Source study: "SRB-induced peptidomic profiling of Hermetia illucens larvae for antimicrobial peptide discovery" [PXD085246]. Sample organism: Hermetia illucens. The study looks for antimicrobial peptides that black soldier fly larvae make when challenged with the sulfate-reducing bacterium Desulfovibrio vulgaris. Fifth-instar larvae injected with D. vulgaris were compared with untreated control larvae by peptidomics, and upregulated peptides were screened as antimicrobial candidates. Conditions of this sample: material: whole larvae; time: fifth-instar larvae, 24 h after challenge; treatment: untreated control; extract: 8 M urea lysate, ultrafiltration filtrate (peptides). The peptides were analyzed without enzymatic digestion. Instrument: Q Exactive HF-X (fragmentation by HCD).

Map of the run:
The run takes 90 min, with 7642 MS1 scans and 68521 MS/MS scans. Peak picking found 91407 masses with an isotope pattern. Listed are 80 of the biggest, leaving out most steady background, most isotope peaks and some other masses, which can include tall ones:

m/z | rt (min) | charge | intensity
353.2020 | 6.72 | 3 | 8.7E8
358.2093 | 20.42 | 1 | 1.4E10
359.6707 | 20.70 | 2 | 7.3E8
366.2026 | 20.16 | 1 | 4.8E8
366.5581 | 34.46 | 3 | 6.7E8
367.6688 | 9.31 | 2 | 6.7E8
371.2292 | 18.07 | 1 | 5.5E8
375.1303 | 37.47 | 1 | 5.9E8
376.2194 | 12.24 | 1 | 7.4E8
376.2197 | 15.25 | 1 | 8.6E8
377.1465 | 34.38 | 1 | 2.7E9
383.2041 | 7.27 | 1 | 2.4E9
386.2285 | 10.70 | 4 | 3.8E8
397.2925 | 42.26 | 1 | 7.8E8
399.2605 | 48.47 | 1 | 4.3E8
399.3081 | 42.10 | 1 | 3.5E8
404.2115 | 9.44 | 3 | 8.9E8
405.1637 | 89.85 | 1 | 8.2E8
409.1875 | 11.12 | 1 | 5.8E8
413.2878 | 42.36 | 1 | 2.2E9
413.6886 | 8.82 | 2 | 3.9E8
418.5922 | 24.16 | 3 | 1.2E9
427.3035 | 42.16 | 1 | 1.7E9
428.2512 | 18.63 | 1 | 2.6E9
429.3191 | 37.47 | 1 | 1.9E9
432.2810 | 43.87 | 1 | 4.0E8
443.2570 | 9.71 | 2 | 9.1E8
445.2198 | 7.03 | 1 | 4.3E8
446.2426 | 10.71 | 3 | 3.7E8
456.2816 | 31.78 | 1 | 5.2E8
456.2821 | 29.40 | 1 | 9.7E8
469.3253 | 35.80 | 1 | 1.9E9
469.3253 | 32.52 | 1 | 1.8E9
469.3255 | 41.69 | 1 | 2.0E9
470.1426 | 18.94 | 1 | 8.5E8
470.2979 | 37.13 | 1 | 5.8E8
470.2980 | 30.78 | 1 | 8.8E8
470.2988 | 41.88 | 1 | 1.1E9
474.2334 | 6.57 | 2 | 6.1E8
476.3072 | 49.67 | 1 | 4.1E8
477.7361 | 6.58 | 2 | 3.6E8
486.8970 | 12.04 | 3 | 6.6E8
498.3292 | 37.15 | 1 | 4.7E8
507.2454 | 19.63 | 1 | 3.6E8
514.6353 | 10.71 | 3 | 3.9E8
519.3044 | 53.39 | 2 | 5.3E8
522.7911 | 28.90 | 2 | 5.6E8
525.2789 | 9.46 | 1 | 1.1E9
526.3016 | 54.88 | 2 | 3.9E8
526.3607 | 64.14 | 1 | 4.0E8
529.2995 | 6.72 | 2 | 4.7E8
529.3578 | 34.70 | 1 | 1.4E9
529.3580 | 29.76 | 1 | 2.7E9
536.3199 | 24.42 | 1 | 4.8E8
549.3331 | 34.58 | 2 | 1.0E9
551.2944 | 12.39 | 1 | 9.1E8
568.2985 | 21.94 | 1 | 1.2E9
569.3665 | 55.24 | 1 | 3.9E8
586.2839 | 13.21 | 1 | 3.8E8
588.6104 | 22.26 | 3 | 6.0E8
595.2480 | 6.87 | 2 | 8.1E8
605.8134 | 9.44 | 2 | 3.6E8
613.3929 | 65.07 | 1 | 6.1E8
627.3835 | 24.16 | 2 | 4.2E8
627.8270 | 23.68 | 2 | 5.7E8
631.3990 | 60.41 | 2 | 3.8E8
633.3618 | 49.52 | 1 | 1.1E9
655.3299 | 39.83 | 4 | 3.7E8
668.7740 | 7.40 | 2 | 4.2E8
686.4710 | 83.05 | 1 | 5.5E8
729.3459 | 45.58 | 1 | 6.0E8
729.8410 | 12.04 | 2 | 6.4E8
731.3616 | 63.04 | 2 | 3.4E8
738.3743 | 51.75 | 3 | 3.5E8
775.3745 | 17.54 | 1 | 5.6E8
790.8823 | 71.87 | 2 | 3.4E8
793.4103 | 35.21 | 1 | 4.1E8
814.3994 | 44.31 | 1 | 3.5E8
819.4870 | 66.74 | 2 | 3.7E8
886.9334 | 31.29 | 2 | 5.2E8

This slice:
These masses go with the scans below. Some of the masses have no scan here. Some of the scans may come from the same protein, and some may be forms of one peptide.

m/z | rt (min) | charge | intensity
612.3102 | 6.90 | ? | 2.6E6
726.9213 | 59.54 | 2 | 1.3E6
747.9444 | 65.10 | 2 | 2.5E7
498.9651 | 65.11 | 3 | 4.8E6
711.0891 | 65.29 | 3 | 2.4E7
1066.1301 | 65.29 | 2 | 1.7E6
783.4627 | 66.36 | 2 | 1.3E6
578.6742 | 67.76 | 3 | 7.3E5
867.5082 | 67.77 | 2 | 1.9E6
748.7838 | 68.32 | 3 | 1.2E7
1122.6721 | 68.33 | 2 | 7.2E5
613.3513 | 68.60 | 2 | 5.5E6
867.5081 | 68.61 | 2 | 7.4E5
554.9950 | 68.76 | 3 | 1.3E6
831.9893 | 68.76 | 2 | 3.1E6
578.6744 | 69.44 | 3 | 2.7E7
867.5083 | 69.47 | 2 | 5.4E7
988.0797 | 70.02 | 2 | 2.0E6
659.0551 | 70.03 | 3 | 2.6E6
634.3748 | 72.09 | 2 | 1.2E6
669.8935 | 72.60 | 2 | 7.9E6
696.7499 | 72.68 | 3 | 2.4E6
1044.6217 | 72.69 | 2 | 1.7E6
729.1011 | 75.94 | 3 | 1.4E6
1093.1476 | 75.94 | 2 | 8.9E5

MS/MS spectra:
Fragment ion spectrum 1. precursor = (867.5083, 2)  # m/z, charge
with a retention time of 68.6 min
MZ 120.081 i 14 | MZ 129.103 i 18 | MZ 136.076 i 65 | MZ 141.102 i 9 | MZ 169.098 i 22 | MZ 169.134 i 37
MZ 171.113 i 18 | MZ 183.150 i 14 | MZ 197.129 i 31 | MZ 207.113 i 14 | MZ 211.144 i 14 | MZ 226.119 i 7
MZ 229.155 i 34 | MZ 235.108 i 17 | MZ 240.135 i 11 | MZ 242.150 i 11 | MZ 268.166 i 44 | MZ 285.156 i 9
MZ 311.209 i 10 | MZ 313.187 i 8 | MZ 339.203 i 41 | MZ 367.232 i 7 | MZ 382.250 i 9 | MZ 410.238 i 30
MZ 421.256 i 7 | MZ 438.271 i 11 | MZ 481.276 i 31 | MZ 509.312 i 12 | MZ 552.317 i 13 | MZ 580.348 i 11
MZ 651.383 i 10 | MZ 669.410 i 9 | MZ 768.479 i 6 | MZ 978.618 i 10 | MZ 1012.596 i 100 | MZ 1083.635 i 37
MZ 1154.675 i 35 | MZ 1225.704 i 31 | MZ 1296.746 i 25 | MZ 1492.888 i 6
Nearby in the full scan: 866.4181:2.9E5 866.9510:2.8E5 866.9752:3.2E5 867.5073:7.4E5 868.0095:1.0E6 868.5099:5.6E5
What each peak is: y(2) +PI (229.16) | y(7) (669.41) | y(10) +PVF (1012.60) | y(11) +A (1083.64) | y(12) +A (1154.68) | y(13) +A (1225.70) | y(14) +A (1296.75) | b(2) +VA (171.11) | b(3) +A (242.15) | b(4) +P (339.20) | b(5) +V (438.27) | b(6) +A (509.31) | b(7) +A (580.35) | b(8) +A (651.38) | y(2)-H2O (211.14) | a(4) (311.21) | int AP-CO (141.10) | int AP (169.10) | int PV-CO (169.13) | int PV (197.13) | int AAP (240.14) | int APV (268.17) | int AAAA (285.16) | int VAAA (313.19) | int PVAAA (410.24) | int PVAAAA (481.28) | immonium F (120.08)
ID: VAAPVAAAAPVFAARAAPI [0.99]
From: Larval cuticle protein A2B (HERILL_LOCUS6310, A0A7R8YT67)

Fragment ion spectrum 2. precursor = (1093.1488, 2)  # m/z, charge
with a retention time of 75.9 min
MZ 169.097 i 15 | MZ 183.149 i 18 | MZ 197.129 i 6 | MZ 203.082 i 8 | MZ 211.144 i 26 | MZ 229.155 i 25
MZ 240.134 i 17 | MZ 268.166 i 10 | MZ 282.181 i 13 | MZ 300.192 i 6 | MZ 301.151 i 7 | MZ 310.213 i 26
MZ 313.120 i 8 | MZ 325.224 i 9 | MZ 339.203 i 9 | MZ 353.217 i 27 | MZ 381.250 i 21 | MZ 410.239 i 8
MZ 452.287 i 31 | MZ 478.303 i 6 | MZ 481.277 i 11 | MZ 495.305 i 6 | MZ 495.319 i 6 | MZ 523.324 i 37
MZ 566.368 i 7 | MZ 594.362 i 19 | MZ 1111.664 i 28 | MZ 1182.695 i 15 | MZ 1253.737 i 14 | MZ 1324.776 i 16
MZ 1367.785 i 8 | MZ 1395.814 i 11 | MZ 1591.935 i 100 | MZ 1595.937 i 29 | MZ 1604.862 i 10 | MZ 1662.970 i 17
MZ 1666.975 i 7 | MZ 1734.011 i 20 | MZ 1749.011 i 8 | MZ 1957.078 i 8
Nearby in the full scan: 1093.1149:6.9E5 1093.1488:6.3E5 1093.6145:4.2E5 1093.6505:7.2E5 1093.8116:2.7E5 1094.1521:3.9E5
What each peak is: y(11) (1111.66) | y(12) +A (1182.70) | y(13) +A (1253.74) | y(14) +A (1324.78) | y(15) +A (1395.81) | y(17) +PV (1591.94) | y(18) +A (1662.97) | y(19) +A (1734.01) | b(3) +AAP (240.13) | b(4) +L (353.22) | b(5) +V (452.29) | b(6) +A (523.32) | b(7) +A (594.36) | y(3)-H2O (310.21) | y(4)-H2O (381.25) | a(4) (325.22) | a(7) (566.37) | int AP (169.10) | int PL-CO (183.15) | int PV (197.13) | int PL (211.14) | int APV (268.17) | int APL (282.18) | int VAAP (339.20) | int PVAAA (410.24) | int PVAAAA (481.28)
ID: AAPLVAAPVAAAAPVFAARAAPIV [0.90]
From: Larval cuticle protein A2B (HERILL_LOCUS6310, A0A7R8YT67)

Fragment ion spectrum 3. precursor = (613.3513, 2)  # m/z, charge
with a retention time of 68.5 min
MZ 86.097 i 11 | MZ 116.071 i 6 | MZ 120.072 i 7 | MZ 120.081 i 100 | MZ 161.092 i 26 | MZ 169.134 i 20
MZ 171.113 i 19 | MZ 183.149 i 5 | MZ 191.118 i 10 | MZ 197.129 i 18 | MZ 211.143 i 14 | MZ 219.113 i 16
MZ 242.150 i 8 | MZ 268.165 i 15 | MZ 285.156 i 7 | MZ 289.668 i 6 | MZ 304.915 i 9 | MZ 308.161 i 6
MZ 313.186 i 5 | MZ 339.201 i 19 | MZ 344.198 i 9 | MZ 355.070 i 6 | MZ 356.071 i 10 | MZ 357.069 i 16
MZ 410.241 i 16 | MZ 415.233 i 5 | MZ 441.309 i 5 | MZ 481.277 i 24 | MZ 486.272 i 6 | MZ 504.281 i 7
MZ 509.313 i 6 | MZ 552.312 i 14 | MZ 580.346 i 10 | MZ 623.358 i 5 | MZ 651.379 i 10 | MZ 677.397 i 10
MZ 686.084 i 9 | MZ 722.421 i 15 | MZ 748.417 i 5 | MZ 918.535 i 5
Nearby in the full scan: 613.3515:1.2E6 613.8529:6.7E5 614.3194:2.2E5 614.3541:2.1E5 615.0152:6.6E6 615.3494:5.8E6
Compared with scan 1, this peptide measures about 508.31 Da lighter. The peaks in common include scan 1's b(2), b(3), b(4), b(6), b(7) and b(8). Shifted by that mass: that scan's y(7) to 161.09 (y(2) here), y(10) to 504.28 (y(5) here).
What each peak is: y(2) +AA (161.09) | y(3) +F (308.16) | y(5) +PV (504.28) | b(2) +VA (171.11) | b(3) +A (242.15) | b(4) +P (339.20) | b(6) +VA (509.31) | b(7) +A (580.35) | b(8) +A (651.38) | b(9) +A (722.42) | b(11) +PV (918.54) | int PV-CO (169.13) | int FA-CO (191.12) | int PV (197.13) | int FA (219.11) | int APV (268.17) | int AAAA (285.16) | int VAAA (313.19) | int PVF (344.20) | int PVAAA (410.24) | int APVF (415.23) | int PVAAAA (481.28) | immonium F (120.08)
ID: VAAPVAAAAPVFAA [0.99]
From: Larval cuticle protein A2B (HERILL_LOCUS6310, A0A7R8YT67)

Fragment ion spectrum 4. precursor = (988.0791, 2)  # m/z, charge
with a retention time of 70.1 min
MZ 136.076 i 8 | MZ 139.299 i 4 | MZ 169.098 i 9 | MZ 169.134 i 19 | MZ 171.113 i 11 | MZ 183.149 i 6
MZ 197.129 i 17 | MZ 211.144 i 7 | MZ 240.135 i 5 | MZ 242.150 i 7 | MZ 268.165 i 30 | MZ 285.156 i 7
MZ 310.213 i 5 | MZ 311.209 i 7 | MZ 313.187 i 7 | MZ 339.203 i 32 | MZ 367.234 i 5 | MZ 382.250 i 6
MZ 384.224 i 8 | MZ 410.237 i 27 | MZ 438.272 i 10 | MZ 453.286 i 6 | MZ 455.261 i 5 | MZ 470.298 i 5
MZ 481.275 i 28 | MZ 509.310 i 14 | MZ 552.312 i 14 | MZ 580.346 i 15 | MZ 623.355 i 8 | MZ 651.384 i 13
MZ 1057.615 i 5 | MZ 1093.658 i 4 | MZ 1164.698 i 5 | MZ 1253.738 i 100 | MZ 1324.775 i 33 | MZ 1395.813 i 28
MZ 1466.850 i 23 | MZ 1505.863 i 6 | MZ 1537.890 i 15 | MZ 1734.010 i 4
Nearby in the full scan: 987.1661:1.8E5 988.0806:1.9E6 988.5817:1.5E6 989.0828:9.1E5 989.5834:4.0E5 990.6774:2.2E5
Relative to scan 1, the neutral mass is about 241.14 Da heavier. Recurring here: that scan's b(2), b(3), b(4), b(5), b(6), b(7) and b(8). Moved by the same mass: scan 1's y(2) to 470.30 (y(5) here), y(10) to 1253.74 (y(13) here), y(11) to 1324.78 (y(14) here), y(12) to 1395.81 (y(15) here), y(13) to 1466.85 (y(16) here).
What each peak is: y(5) (470.30) | y(11) (1057.62) | y(13) +PV (1253.74) | y(14) +A (1324.78) | y(15) +A (1395.81) | y(16) +A (1466.85) | y(17) +A (1537.89) | y(19) +PV (1734.01) | b(2) +VA (171.11) | b(3) +A (242.15) | b(4) +P (339.20) | b(5) +V (438.27) | b(6) +A (509.31) | b(7) +A (580.35) | b(8) +A (651.38) | b(17) (1505.86) | a(4) (311.21) | int AP (169.10) | int PV-CO (169.13) | int PI-CO (183.15) | int PV (197.13) | int PI (211.14) | int AAP (240.14) | int APV (268.17) | int AAAA (285.16) | int PIV (310.21) | int VAAA (313.19) | int PVAAA (410.24) | int PVAAAA (481.28)
ID: VAAPVAAAAPVFAARAAPIVAA [0.90]
From: Larval cuticle protein A2B (HERILL_LOCUS6310, A0A7R8YT67)

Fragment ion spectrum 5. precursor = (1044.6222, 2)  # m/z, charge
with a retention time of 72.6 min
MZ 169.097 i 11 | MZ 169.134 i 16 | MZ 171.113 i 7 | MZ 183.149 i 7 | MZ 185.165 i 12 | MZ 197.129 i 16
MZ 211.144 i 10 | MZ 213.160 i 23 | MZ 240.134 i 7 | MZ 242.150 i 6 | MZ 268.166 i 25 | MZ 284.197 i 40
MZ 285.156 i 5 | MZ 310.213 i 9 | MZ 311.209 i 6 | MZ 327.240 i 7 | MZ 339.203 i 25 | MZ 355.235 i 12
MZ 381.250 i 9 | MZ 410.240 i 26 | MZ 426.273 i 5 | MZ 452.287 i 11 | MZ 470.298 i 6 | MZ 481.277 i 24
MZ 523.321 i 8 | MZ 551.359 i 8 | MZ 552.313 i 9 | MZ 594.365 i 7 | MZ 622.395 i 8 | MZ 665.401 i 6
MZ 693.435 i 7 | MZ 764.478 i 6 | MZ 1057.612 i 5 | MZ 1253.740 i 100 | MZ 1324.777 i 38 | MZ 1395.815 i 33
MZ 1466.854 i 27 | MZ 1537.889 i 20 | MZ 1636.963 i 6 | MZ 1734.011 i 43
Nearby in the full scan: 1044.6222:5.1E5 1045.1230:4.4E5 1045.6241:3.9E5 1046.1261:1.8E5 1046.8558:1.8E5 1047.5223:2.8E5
Against scan 4, the neutral mass is about 113.09 Da heavier. The peaks in common include scan 4's y(5), y(11), y(13), y(14), y(15), y(16), y(17) and y(19). Shifted by that mass: that scan's b(2) to 284.20 (b(3) here), b(3) to 355.24 (b(4) here), b(4) to 452.29 (b(5) here), b(5) to 551.36 (b(6) here), b(6) to 622.40 (b(7) here).
What each peak is: y(5) (470.30) | y(11) (1057.61) | y(13) +PV (1253.74) | y(14) +A (1324.78) | y(15) +A (1395.82) | y(16) +A (1466.85) | y(17) +A (1537.89) | y(18) +V (1636.96) | y(19) +P (1734.01) | b(2) +LV (213.16) | b(3) +A (284.20) | b(4) +A (355.24) | b(5) +P (452.29) | b(6) +V (551.36) | b(7) +A (622.40) | b(8) +A (693.44) | y(3)-H2O (242.15) | a(2) (185.17) | a(4) (327.24) | int AP (169.10) | int PV-CO (169.13) | int VA (171.11) | int PI-CO (183.15) | int PV (197.13) | int PI (211.14) | int AAP (240.13) | int APV (268.17) | int AAAA (285.16) | int PIV (310.21) | int VAAP (339.20) | int APIV (381.25) | int PVAAA (410.24) | int PVAAAA (481.28)
ID: LVAAPVAAAAPVFAARAAPIVAA [0.99]
From: Larval cuticle protein A2B (HERILL_LOCUS6310, A0A7R8YT67)

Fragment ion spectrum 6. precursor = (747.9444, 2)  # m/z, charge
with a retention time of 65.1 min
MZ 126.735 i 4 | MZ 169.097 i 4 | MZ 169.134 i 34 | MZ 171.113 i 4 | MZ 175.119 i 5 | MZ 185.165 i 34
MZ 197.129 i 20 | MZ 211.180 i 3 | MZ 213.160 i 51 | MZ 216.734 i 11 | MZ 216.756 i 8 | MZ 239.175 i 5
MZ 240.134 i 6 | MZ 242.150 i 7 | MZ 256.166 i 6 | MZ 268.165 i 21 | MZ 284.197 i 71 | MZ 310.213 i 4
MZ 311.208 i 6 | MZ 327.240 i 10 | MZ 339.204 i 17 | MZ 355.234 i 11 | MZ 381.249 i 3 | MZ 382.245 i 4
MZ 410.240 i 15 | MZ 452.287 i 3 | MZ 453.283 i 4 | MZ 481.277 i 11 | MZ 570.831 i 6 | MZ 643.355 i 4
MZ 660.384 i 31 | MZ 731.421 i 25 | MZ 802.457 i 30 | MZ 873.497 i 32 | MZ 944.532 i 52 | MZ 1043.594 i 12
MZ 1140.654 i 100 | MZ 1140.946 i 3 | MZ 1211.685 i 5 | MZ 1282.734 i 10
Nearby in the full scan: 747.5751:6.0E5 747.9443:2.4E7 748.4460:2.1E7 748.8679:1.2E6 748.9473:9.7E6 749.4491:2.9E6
Relative to scan 5, the neutral mass is about 593.36 Da lighter. The peaks in common include that scan's b(2), b(3), b(4) and b(5). Moved by the same mass: scan 5's y(13) to 660.38 (y(6) here), y(14) to 731.42 (y(7) here), y(15) to 802.46 (y(8) here), y(16) to 873.50 (y(9) here), y(17) to 944.53 (y(10) here).
What each peak is: y(1) +R (175.12) | y(6) (660.38) | y(7) +A (731.42) | y(8) +A (802.46) | y(9) +A (873.50) | y(10) +A (944.53) | y(11) +V (1043.59) | y(12) +P (1140.65) | y(12)(2+) (570.83) | y(13) +A (1211.69) | y(14) +A (1282.73) | b(2) +LV (213.16) | b(3) +A (284.20) | b(4) +A (355.23) | b(5) +P (452.29) | y(6)-NH3 (643.36) | a(2) (185.17) | a(4) (327.24) | int AP (169.10) | int PV-CO (169.13) | int VA (171.11) | int PV (197.13) | int AAP (240.13) | int VAA (242.15) | int APV (268.17) | int VAAP (339.20) | int PVAAA (410.24) | int PVAAAA (481.28)
ID: LVAAPVAAAAPVFAAR [0.99]
From: Larval cuticle protein A2B (HERILL_LOCUS6310, A0A7R8YT67)

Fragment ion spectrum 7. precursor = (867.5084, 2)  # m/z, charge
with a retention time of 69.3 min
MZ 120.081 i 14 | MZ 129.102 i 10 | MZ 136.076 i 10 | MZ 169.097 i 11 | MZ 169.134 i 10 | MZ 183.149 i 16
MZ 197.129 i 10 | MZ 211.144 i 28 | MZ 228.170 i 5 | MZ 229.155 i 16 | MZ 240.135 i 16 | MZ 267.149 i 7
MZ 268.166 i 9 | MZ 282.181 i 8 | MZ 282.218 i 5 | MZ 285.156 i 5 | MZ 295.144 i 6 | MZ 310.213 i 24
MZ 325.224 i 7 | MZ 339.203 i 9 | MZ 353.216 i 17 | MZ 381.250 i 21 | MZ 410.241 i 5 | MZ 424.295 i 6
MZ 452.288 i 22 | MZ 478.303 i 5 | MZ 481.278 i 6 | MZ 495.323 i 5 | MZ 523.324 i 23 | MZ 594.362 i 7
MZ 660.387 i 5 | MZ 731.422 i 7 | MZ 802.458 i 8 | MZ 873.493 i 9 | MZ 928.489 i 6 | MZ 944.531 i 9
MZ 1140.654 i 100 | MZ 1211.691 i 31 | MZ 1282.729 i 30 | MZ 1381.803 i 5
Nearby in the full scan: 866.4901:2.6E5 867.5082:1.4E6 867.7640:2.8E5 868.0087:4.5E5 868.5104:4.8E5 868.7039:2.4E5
Relative to scan 6, the neutral mass is about 239.13 Da heavier. Recurring here: scan 6's y(6), y(7), y(8), y(9), y(10), y(12), y(13) and y(14). Shifted by that mass: that scan's b(2) to 452.29 (b(5) here), b(3) to 523.32 (b(6) here), b(4) to 594.36 (b(7) here).
What each peak is: y(6) (660.39) | y(7) +A (731.42) | y(8) +A (802.46) | y(9) +A (873.49) | y(10) +A (944.53) | y(12) +PV (1140.65) | y(13) +A (1211.69) | y(14) +A (1282.73) | y(15) +V (1381.80) | b(3) +AAP (240.14) | b(4) +L (353.22) | b(5) +V (452.29) | b(6) +A (523.32) | b(7) +A (594.36) | a(4) (325.22) | a(5) (424.30) | int AP (169.10) | int PV-CO (169.13) | int PL-CO (183.15) | int PV (197.13) | int PL (211.14) | int APV (268.17) | int APL (282.18) | int AAAA (285.16) | int PLV (310.21) | int VAAP (339.20) | int APLV (381.25) | int PVAAA (410.24) | int PVAAAA (481.28) | immonium F (120.08)
ID: AAPLVAAPVAAAAPVFAAR [0.99]
From: Larval cuticle protein A2B (HERILL_LOCUS6310, A0A7R8YT67)

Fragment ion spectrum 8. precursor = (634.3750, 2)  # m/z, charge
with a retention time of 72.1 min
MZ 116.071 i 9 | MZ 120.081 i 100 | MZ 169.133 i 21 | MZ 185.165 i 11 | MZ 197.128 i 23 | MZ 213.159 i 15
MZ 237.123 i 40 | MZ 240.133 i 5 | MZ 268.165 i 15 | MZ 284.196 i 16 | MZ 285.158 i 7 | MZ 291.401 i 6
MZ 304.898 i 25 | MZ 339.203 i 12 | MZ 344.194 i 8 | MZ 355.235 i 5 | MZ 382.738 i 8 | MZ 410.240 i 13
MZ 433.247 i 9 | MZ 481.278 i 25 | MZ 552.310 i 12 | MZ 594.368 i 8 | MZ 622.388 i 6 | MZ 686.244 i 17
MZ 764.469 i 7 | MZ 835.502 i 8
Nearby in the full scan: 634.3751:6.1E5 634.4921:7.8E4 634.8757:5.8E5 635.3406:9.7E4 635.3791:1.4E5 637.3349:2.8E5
Relative to scan 6, the neutral mass is about 227.14 Da lighter. The peaks in common include scan 6's b(2), b(3) and b(4). Shifted by that mass: that scan's y(6) to 433.25 (y(4) here).
What each peak is: y(2) +FA (237.12) | y(4) +PV (433.25) | b(2) +LV (213.16) | b(3) +A (284.20) | b(4) +A (355.24) | b(7) +PVA (622.39) | b(9) +AA (764.47) | b(10) +A (835.50) | a(2) (185.17) | int PV-CO (169.13) | int PV (197.13) | int AAP (240.13) | int APV (268.17) | int VAAP (339.20) | int PVF (344.19) | int PVAAA (410.24) | int PVAAAA (481.28) | immonium F (120.08)
ID: LVAAPVAAAAPVFA [0.99]
From: Larval cuticle protein A2B (HERILL_LOCUS6310, A0A7R8YT67)

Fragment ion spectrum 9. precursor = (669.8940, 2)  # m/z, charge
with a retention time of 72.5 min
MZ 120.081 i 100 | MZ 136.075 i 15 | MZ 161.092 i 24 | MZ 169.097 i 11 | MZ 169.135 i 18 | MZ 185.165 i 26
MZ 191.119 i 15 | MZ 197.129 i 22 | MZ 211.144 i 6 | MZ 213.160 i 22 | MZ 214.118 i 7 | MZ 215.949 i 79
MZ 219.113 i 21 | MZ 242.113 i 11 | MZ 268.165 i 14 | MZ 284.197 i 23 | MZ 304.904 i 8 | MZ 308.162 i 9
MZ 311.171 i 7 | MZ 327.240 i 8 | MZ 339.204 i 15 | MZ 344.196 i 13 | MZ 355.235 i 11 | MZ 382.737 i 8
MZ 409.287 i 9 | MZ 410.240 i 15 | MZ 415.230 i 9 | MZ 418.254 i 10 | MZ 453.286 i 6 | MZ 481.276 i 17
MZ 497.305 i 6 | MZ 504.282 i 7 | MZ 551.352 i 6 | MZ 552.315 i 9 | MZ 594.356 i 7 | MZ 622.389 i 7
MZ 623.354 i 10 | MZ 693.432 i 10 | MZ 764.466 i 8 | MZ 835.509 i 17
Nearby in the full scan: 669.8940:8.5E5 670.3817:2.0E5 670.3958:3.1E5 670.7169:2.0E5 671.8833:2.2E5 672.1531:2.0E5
Against scan 8, the neutral mass is about 71.04 Da heavier. Recurring here: scan 8's b(2), b(3), b(4), b(7), b(9) and b(10). Moved by the same mass: that scan's y(2) to 308.16 (y(3) here), y(4) to 504.28 (y(5) here).
What each peak is: y(2) +AA (161.09) | y(3) +F (308.16) | y(5) +PV (504.28) | b(2) +LV (213.16) | b(3) +A (284.20) | b(4) +A (355.24) | b(6) +PV (551.35) | b(7) +A (622.39) | b(8) +A (693.43) | b(9) +A (764.47) | b(10) +A (835.51) | a(2) (185.17) | a(4) (327.24) | int AP (169.10) | int PV-CO (169.14) | int FA-CO (191.12) | int PV (197.13) | int AAA (214.12) | int FA (219.11) | int APV (268.17) | int AAAP (311.17) | int VAAP (339.20) | int PVF (344.20) | int PVAAA (410.24) | int PVAAAA (481.28) | immonium F (120.08)
ID: LVAAPVAAAAPVFAA [0.99]
From: Larval cuticle protein A2B (HERILL_LOCUS6310, A0A7R8YT67)

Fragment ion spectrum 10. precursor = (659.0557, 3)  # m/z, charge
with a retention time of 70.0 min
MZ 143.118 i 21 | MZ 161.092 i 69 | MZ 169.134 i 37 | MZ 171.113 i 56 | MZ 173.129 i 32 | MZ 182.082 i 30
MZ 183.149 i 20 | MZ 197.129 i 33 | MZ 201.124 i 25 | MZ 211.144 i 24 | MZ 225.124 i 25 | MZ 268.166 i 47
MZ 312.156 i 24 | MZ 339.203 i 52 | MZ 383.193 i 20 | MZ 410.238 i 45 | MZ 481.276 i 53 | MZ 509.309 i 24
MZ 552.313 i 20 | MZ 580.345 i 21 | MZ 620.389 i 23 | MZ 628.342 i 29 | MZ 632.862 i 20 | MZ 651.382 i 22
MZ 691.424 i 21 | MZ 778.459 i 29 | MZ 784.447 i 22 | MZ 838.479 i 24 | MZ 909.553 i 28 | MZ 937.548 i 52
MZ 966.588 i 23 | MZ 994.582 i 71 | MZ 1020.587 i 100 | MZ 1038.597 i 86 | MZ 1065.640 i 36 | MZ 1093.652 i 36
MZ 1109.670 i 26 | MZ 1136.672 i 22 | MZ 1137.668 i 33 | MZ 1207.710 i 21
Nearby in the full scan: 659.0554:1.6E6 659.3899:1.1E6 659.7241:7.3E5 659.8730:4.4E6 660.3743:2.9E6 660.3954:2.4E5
The same neutral mass as scan 4, in a different charge state and at about the same time. The peaks in common include scan 4's b(2), b(4), b(6), b(7) and b(8).
What each peak is: y(2) +AA (161.09) | b(2) +VA (171.11) | b(4) +AP (339.20) | b(6) +VA (509.31) | b(7) +A (580.35) | b(8) +A (651.38) | a(2) (143.12)
ID: VAAPVAAAAPVFAARAAPIVAA [0.90]
From: Larval cuticle protein A2B (HERILL_LOCUS6310, A0A7R8YT67)

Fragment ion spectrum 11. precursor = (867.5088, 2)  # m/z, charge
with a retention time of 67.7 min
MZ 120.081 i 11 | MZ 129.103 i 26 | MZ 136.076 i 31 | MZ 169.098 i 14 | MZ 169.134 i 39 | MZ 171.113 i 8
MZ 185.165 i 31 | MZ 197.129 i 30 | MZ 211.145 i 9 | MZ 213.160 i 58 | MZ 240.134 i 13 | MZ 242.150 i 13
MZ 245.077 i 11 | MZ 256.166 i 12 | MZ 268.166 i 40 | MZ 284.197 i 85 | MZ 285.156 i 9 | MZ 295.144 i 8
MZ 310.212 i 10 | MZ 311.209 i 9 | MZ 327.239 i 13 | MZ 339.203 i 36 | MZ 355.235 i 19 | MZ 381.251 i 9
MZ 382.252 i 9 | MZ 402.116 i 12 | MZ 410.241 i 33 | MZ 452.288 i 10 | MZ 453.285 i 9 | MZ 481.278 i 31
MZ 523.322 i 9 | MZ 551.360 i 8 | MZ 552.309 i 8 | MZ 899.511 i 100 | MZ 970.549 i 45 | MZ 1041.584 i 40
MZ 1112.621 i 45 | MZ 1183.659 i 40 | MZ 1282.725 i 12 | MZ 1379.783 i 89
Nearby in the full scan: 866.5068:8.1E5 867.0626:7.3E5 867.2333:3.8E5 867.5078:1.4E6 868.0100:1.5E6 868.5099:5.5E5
Relative to scan 6, this peptide measures about 239.13 Da heavier. Recurring here: scan 6's b(2), b(3), b(4) and b(5). Shifted by that mass: that scan's y(6) to 899.51 (y(9) here), y(7) to 970.55 (y(10) here), y(8) to 1041.58 (y(11) here), y(9) to 1112.62 (y(12) here), y(10) to 1183.66 (y(13) here).
What each peak is: y(9) (899.51) | y(10) +A (970.55) | y(11) +A (1041.58) | y(12) +A (1112.62) | y(13) +A (1183.66) | y(14) +V (1282.73) | y(15) +P (1379.78) | b(2) +LV (213.16) | b(3) +A (284.20) | b(4) +A (355.24) | b(5) +P (452.29) | b(6) +V (551.36) | y(2)-H2O (169.10) | y(3)-H2O (240.13) | a(2) (185.17) | a(4) (327.24) | int PV-CO (169.13) | int VA (171.11) | int PV (197.13) | int VAA (242.15) | int APV (268.17) | int AAAA (285.16) | int VAAP (339.20) | int PVAAA (410.24) | int PVAAAA (481.28) | immonium F (120.08)
ID: LVAAPVAAAAPVFAARAAP [0.99]
From: Larval cuticle protein A2B (HERILL_LOCUS6310, A0A7R8YT67)

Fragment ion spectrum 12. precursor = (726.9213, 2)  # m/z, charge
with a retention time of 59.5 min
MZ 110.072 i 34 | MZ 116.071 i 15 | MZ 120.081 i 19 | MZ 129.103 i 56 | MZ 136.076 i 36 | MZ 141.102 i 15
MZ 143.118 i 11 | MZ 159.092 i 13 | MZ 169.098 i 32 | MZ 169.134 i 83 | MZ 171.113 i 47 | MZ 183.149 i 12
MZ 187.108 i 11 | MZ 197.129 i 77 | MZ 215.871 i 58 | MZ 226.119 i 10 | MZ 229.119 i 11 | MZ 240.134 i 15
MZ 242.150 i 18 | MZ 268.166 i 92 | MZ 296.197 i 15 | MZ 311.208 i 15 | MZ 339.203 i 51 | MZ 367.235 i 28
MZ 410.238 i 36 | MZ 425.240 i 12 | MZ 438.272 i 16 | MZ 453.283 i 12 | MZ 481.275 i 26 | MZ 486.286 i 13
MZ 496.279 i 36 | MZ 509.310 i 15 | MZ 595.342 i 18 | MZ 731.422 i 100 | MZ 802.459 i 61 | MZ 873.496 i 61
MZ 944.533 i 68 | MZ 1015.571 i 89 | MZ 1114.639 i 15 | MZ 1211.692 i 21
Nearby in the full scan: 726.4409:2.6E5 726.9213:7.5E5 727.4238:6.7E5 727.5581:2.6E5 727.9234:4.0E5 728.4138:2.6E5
Compared with scan 3, this peptide measures about 227.14 Da heavier. The peaks in common include that scan's b(2), b(3), b(4) and b(6). Shifted by that mass: scan 3's y(5) to 731.42 (y(7) here).
What each peak is: y(7) (731.42) | y(8) +A (802.46) | y(9) +A (873.50) | y(10) +A (944.53) | y(11) +A (1015.57) | y(12) +V (1114.64) | y(13) +P (1211.69) | b(2) +VA (171.11) | b(3) +A (242.15) | b(4) +P (339.20) | b(5) +V (438.27) | b(6) +A (509.31) | a(2) (143.12) | a(4) (311.21) | int AP-CO (141.10) | int AP (169.10) | int PV-CO (169.13) | int PV (197.13) | int AAP (240.13) | int APV (268.17) | int PVAAA (410.24) | int PVAAAA (481.28) | immonium F (120.08)
ID: VAAPVAAAAPVFAARA [0.99]
From: Larval cuticle protein A2B (HERILL_LOCUS6310, A0A7R8YT67)

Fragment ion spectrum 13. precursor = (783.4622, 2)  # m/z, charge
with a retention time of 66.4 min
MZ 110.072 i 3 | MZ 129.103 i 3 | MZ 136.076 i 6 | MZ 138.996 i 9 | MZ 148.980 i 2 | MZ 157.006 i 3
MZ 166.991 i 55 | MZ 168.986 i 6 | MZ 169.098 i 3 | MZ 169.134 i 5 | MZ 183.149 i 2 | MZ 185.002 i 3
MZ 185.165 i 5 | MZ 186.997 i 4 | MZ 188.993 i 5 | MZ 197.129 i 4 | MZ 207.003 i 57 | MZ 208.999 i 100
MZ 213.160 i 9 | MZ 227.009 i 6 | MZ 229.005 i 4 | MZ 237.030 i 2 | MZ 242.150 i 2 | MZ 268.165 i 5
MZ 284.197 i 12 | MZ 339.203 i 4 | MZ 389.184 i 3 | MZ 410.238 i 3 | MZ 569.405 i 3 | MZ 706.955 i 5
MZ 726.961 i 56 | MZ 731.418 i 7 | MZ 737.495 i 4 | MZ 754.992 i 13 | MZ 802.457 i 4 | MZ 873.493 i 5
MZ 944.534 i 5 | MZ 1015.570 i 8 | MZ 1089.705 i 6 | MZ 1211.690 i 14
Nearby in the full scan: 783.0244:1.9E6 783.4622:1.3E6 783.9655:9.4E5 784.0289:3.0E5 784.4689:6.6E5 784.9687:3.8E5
Relative to scan 6, the neutral mass is about 71.04 Da heavier. The peaks in common include that scan's b(2) and b(3). Moved by the same mass: scan 6's y(6) to 731.42 (y(7) here), y(7) to 802.46 (y(8) here), y(8) to 873.49 (y(9) here), y(9) to 944.53 (y(10) here), y(10) to 1015.57 (y(11) here).
What each peak is: y(7) (731.42) | y(8) +A (802.46) | y(9) +A (873.49) | y(10) +A (944.53) | y(11) +A (1015.57) | y(13) +PV (1211.69) | b(2) +LV (213.16) | b(3) +A (284.20) | a(2) (185.17)
ID: LVAAPVAAAAPVFAARA [0.99]
From: Larval cuticle protein A2B (HERILL_LOCUS6310, A0A7R8YT67)

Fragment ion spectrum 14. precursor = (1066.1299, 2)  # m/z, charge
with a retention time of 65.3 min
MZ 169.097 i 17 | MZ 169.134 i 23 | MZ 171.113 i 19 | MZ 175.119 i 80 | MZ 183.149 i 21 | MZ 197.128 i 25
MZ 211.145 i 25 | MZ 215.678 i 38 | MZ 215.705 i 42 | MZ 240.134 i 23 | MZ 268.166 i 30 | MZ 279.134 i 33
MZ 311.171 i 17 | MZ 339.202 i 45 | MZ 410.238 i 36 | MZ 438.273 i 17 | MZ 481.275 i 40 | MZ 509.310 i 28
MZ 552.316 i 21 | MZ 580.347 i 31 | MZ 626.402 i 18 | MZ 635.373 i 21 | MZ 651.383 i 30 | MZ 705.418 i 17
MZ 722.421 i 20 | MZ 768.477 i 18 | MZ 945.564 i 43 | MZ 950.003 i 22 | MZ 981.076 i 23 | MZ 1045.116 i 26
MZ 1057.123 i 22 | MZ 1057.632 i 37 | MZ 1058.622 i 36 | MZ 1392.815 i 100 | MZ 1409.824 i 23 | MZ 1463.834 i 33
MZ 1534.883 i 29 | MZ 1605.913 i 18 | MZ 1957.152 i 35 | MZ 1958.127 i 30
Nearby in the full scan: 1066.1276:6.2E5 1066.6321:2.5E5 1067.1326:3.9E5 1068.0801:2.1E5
Relative to scan 10, the neutral mass is about 156.10 Da heavier. Recurring here: scan 10's b(2), b(4), b(6), b(7) and b(8).
What each peak is: y(1) +R (175.12) | y(6) (626.40) | y(8) +AA (768.48) | y(14) (1409.82) | y(14)(2+) (705.42) | y(20)(2+) (945.56) | y(21)(2+) +A (981.08) | b(2) +VA (171.11) | b(4) +AP (339.20) | b(5) +V (438.27) | b(6) +A (509.31) | b(7) +A (580.35) | b(8) +A (651.38) | b(9) +A (722.42) | b(22) (1957.15) | y(14)-NH3 (1392.82) | y(15)-NH3 (1463.83) | y(16)-NH3 (1534.88) | y(17)-NH3 (1605.91) | prec-H2O(2+) (1057.12) | prec-NH3(2+) (1057.63) | int AP (169.10) | int PV-CO (169.13) | int PI-CO (183.15) | int PV (197.13) | int PI (211.15) | int AAP (240.13) | int APV (268.17) | int AAAP (311.17) | int PVAAA (410.24) | int PVAAAA (481.28)
ID: VAAPVAAAAPVFAARAAPIVAAR [0.99]
From: Larval cuticle protein A2B (HERILL_LOCUS6310, A0A7R8YT67)

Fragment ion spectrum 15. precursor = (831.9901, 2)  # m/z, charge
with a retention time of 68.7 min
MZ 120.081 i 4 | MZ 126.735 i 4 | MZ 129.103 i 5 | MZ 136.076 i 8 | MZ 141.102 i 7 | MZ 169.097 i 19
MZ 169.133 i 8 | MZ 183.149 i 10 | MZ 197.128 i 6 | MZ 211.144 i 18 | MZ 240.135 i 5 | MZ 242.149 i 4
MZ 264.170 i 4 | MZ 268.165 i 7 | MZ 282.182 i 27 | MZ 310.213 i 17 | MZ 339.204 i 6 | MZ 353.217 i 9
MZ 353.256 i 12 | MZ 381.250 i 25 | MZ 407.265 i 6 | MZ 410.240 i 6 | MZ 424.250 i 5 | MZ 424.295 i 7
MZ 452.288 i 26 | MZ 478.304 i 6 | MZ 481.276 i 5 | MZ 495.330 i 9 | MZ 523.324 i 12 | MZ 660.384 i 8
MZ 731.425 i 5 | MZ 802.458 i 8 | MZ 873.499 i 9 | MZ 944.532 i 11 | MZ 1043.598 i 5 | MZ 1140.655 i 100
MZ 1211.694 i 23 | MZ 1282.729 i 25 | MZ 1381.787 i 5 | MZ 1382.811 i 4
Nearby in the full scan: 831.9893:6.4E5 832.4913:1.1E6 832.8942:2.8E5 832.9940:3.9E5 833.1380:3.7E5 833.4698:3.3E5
Against scan 7, the neutral mass is about 71.04 Da lighter. Recurring here: that scan's y(7), y(8), y(9), y(10), y(12), y(13), y(14) and y(15). Shifted by that mass: scan 7's b(3) to 169.10 (b(2) here), b(4) to 282.18 (b(3) here), b(5) to 381.25 (b(4) here), b(6) to 452.29 (b(5) here), b(7) to 523.32 (b(6) here).
What each peak is: y(6) (660.38) | y(7) +A (731.43) | y(8) +A (802.46) | y(9) +A (873.50) | y(10) +A (944.53) | y(11) +V (1043.60) | y(12) +P (1140.66) | y(13) +A (1211.69) | y(14) +A (1282.73) | y(15) +V (1381.79) | b(2) +AP (169.10) | b(3) +L (282.18) | b(4) +V (381.25) | b(5) +A (452.29) | b(6) +A (523.32) | b(3)-H2O (264.17) | a(2) (141.10) | a(4) (353.26) | a(5) (424.30) | a(6) (495.33) | int PV-CO (169.13) | int PL-CO (183.15) | int PV (197.13) | int PL (211.14) | int AAP (240.14) | int VAA (242.15) | int APV (268.17) | int PLV (310.21) | int VAAP (339.20) | int PVAAA (410.24) | int PVAAAA (481.28) | immonium F (120.08)
ID: APLVAAPVAAAAPVFAAR [0.99]
From: Larval cuticle protein A2B (HERILL_LOCUS6310, A0A7R8YT67)

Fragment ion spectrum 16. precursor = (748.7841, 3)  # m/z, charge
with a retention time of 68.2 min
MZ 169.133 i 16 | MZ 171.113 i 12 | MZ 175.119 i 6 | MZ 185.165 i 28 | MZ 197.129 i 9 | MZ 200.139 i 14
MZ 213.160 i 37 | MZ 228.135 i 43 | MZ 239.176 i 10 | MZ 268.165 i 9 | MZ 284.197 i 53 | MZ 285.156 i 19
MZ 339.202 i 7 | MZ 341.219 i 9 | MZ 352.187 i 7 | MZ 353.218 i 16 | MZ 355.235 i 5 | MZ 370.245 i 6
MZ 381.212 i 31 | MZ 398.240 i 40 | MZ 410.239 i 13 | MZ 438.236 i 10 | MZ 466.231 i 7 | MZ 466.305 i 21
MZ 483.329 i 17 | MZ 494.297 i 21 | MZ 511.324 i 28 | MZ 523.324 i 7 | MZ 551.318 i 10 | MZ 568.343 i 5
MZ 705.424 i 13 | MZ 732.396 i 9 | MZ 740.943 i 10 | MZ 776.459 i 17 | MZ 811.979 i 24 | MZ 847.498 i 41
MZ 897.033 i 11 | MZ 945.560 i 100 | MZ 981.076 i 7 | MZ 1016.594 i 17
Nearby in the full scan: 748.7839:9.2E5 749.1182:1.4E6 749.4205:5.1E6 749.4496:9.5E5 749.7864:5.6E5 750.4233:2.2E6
Relative to scan 14, the neutral mass is about 113.09 Da heavier. Shared peaks include scan 14's y(1), y(14)(2+), y(20)(2+) and y(21)(2+). Shifted by that mass: scan 14's b(2) to 284.20 (b(3) here).
What each peak is: y(1) +R (175.12) | y(14)(2+) (705.42) | y(15)(2+) +A (740.94) | y(16)(2+) +A (776.46) | y(17)(2+) +A (811.98) | y(18)(2+) +A (847.50) | y(19)(2+) +V (897.03) | y(20)(2+) +P (945.56) | y(21)(2+) +A (981.08) | y(22)(2+) +A (1016.59) | b(2) +LV (213.16) | b(3) +A (284.20) | b(4) +A (355.24) | a(2) (185.17) | int PV-CO (169.13) | int VA (171.11) | int PV (197.13) | int APV (268.17) | int AAAA (285.16) | int VAAP (339.20) | int AAPI (353.22) | int PVAAA (410.24)
ID: LVAAPVAAAAPVFAARAAPIVAAR [0.90]
From: Larval cuticle protein A2B (HERILL_LOCUS6310, A0A7R8YT67)

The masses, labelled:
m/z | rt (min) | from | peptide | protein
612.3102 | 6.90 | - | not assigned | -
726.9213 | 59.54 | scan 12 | VAAPVAAAAPVFAARA | Larval cuticle protein A2B (A0A7R8YT67)
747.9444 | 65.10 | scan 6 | LVAAPVAAAAPVFAAR | Larval cuticle protein A2B (A0A7R8YT67)
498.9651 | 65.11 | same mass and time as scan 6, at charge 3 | LVAAPVAAAAPVFAAR | Larval cuticle protein A2B (A0A7R8YT67)
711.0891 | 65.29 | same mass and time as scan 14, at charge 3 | VAAPVAAAAPVFAARAAPIVAAR | Larval cuticle protein A2B (A0A7R8YT67)
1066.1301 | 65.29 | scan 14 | VAAPVAAAAPVFAARAAPIVAAR | Larval cuticle protein A2B (A0A7R8YT67)
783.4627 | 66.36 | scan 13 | LVAAPVAAAAPVFAARA | Larval cuticle protein A2B (A0A7R8YT67)
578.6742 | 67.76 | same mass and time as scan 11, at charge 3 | LVAAPVAAAAPVFAARAAP | Larval cuticle protein A2B (A0A7R8YT67)
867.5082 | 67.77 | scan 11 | LVAAPVAAAAPVFAARAAP | Larval cuticle protein A2B (A0A7R8YT67)
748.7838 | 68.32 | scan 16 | LVAAPVAAAAPVFAARAAPIVAAR | Larval cuticle protein A2B (A0A7R8YT67)
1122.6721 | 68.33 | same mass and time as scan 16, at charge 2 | LVAAPVAAAAPVFAARAAPIVAAR | Larval cuticle protein A2B (A0A7R8YT67)
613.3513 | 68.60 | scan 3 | VAAPVAAAAPVFAA | Larval cuticle protein A2B (A0A7R8YT67)
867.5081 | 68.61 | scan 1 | VAAPVAAAAPVFAARAAPI | Larval cuticle protein A2B (A0A7R8YT67)
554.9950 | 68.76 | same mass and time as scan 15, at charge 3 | APLVAAPVAAAAPVFAAR | Larval cuticle protein A2B (A0A7R8YT67)
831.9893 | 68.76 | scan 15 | APLVAAPVAAAAPVFAAR | Larval cuticle protein A2B (A0A7R8YT67)
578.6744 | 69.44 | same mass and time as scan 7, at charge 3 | AAPLVAAPVAAAAPVFAAR | Larval cuticle protein A2B (A0A7R8YT67)
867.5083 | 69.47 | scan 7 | AAPLVAAPVAAAAPVFAAR | Larval cuticle protein A2B (A0A7R8YT67)
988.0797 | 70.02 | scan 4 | VAAPVAAAAPVFAARAAPIVAA | Larval cuticle protein A2B (A0A7R8YT67)
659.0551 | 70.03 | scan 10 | VAAPVAAAAPVFAARAAPIVAA | Larval cuticle protein A2B (A0A7R8YT67)
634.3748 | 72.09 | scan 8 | LVAAPVAAAAPVFA | Larval cuticle protein A2B (A0A7R8YT67)
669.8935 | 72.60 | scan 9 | LVAAPVAAAAPVFAA | Larval cuticle protein A2B (A0A7R8YT67)
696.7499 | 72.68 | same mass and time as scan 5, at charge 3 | LVAAPVAAAAPVFAARAAPIVAA | Larval cuticle protein A2B (A0A7R8YT67)
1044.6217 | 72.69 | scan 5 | LVAAPVAAAAPVFAARAAPIVAA | Larval cuticle protein A2B (A0A7R8YT67)
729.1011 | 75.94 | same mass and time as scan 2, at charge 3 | AAPLVAAPVAAAAPVFAARAAPIV | Larval cuticle protein A2B (A0A7R8YT67)
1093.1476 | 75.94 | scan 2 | AAPLVAAPVAAAAPVFAARAAPIV | Larval cuticle protein A2B (A0A7R8YT67)

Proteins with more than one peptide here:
- Scans 1, 2, 3, 4, 5, 6, 7, 8, 9, 10, 11, 12, 13, 14, 15 and 16: 15 peptides of Larval cuticle protein A2B (HERILL_LOCUS6310, A0A7R8YT67). These scans cover residues 88-114 of its 225 residues.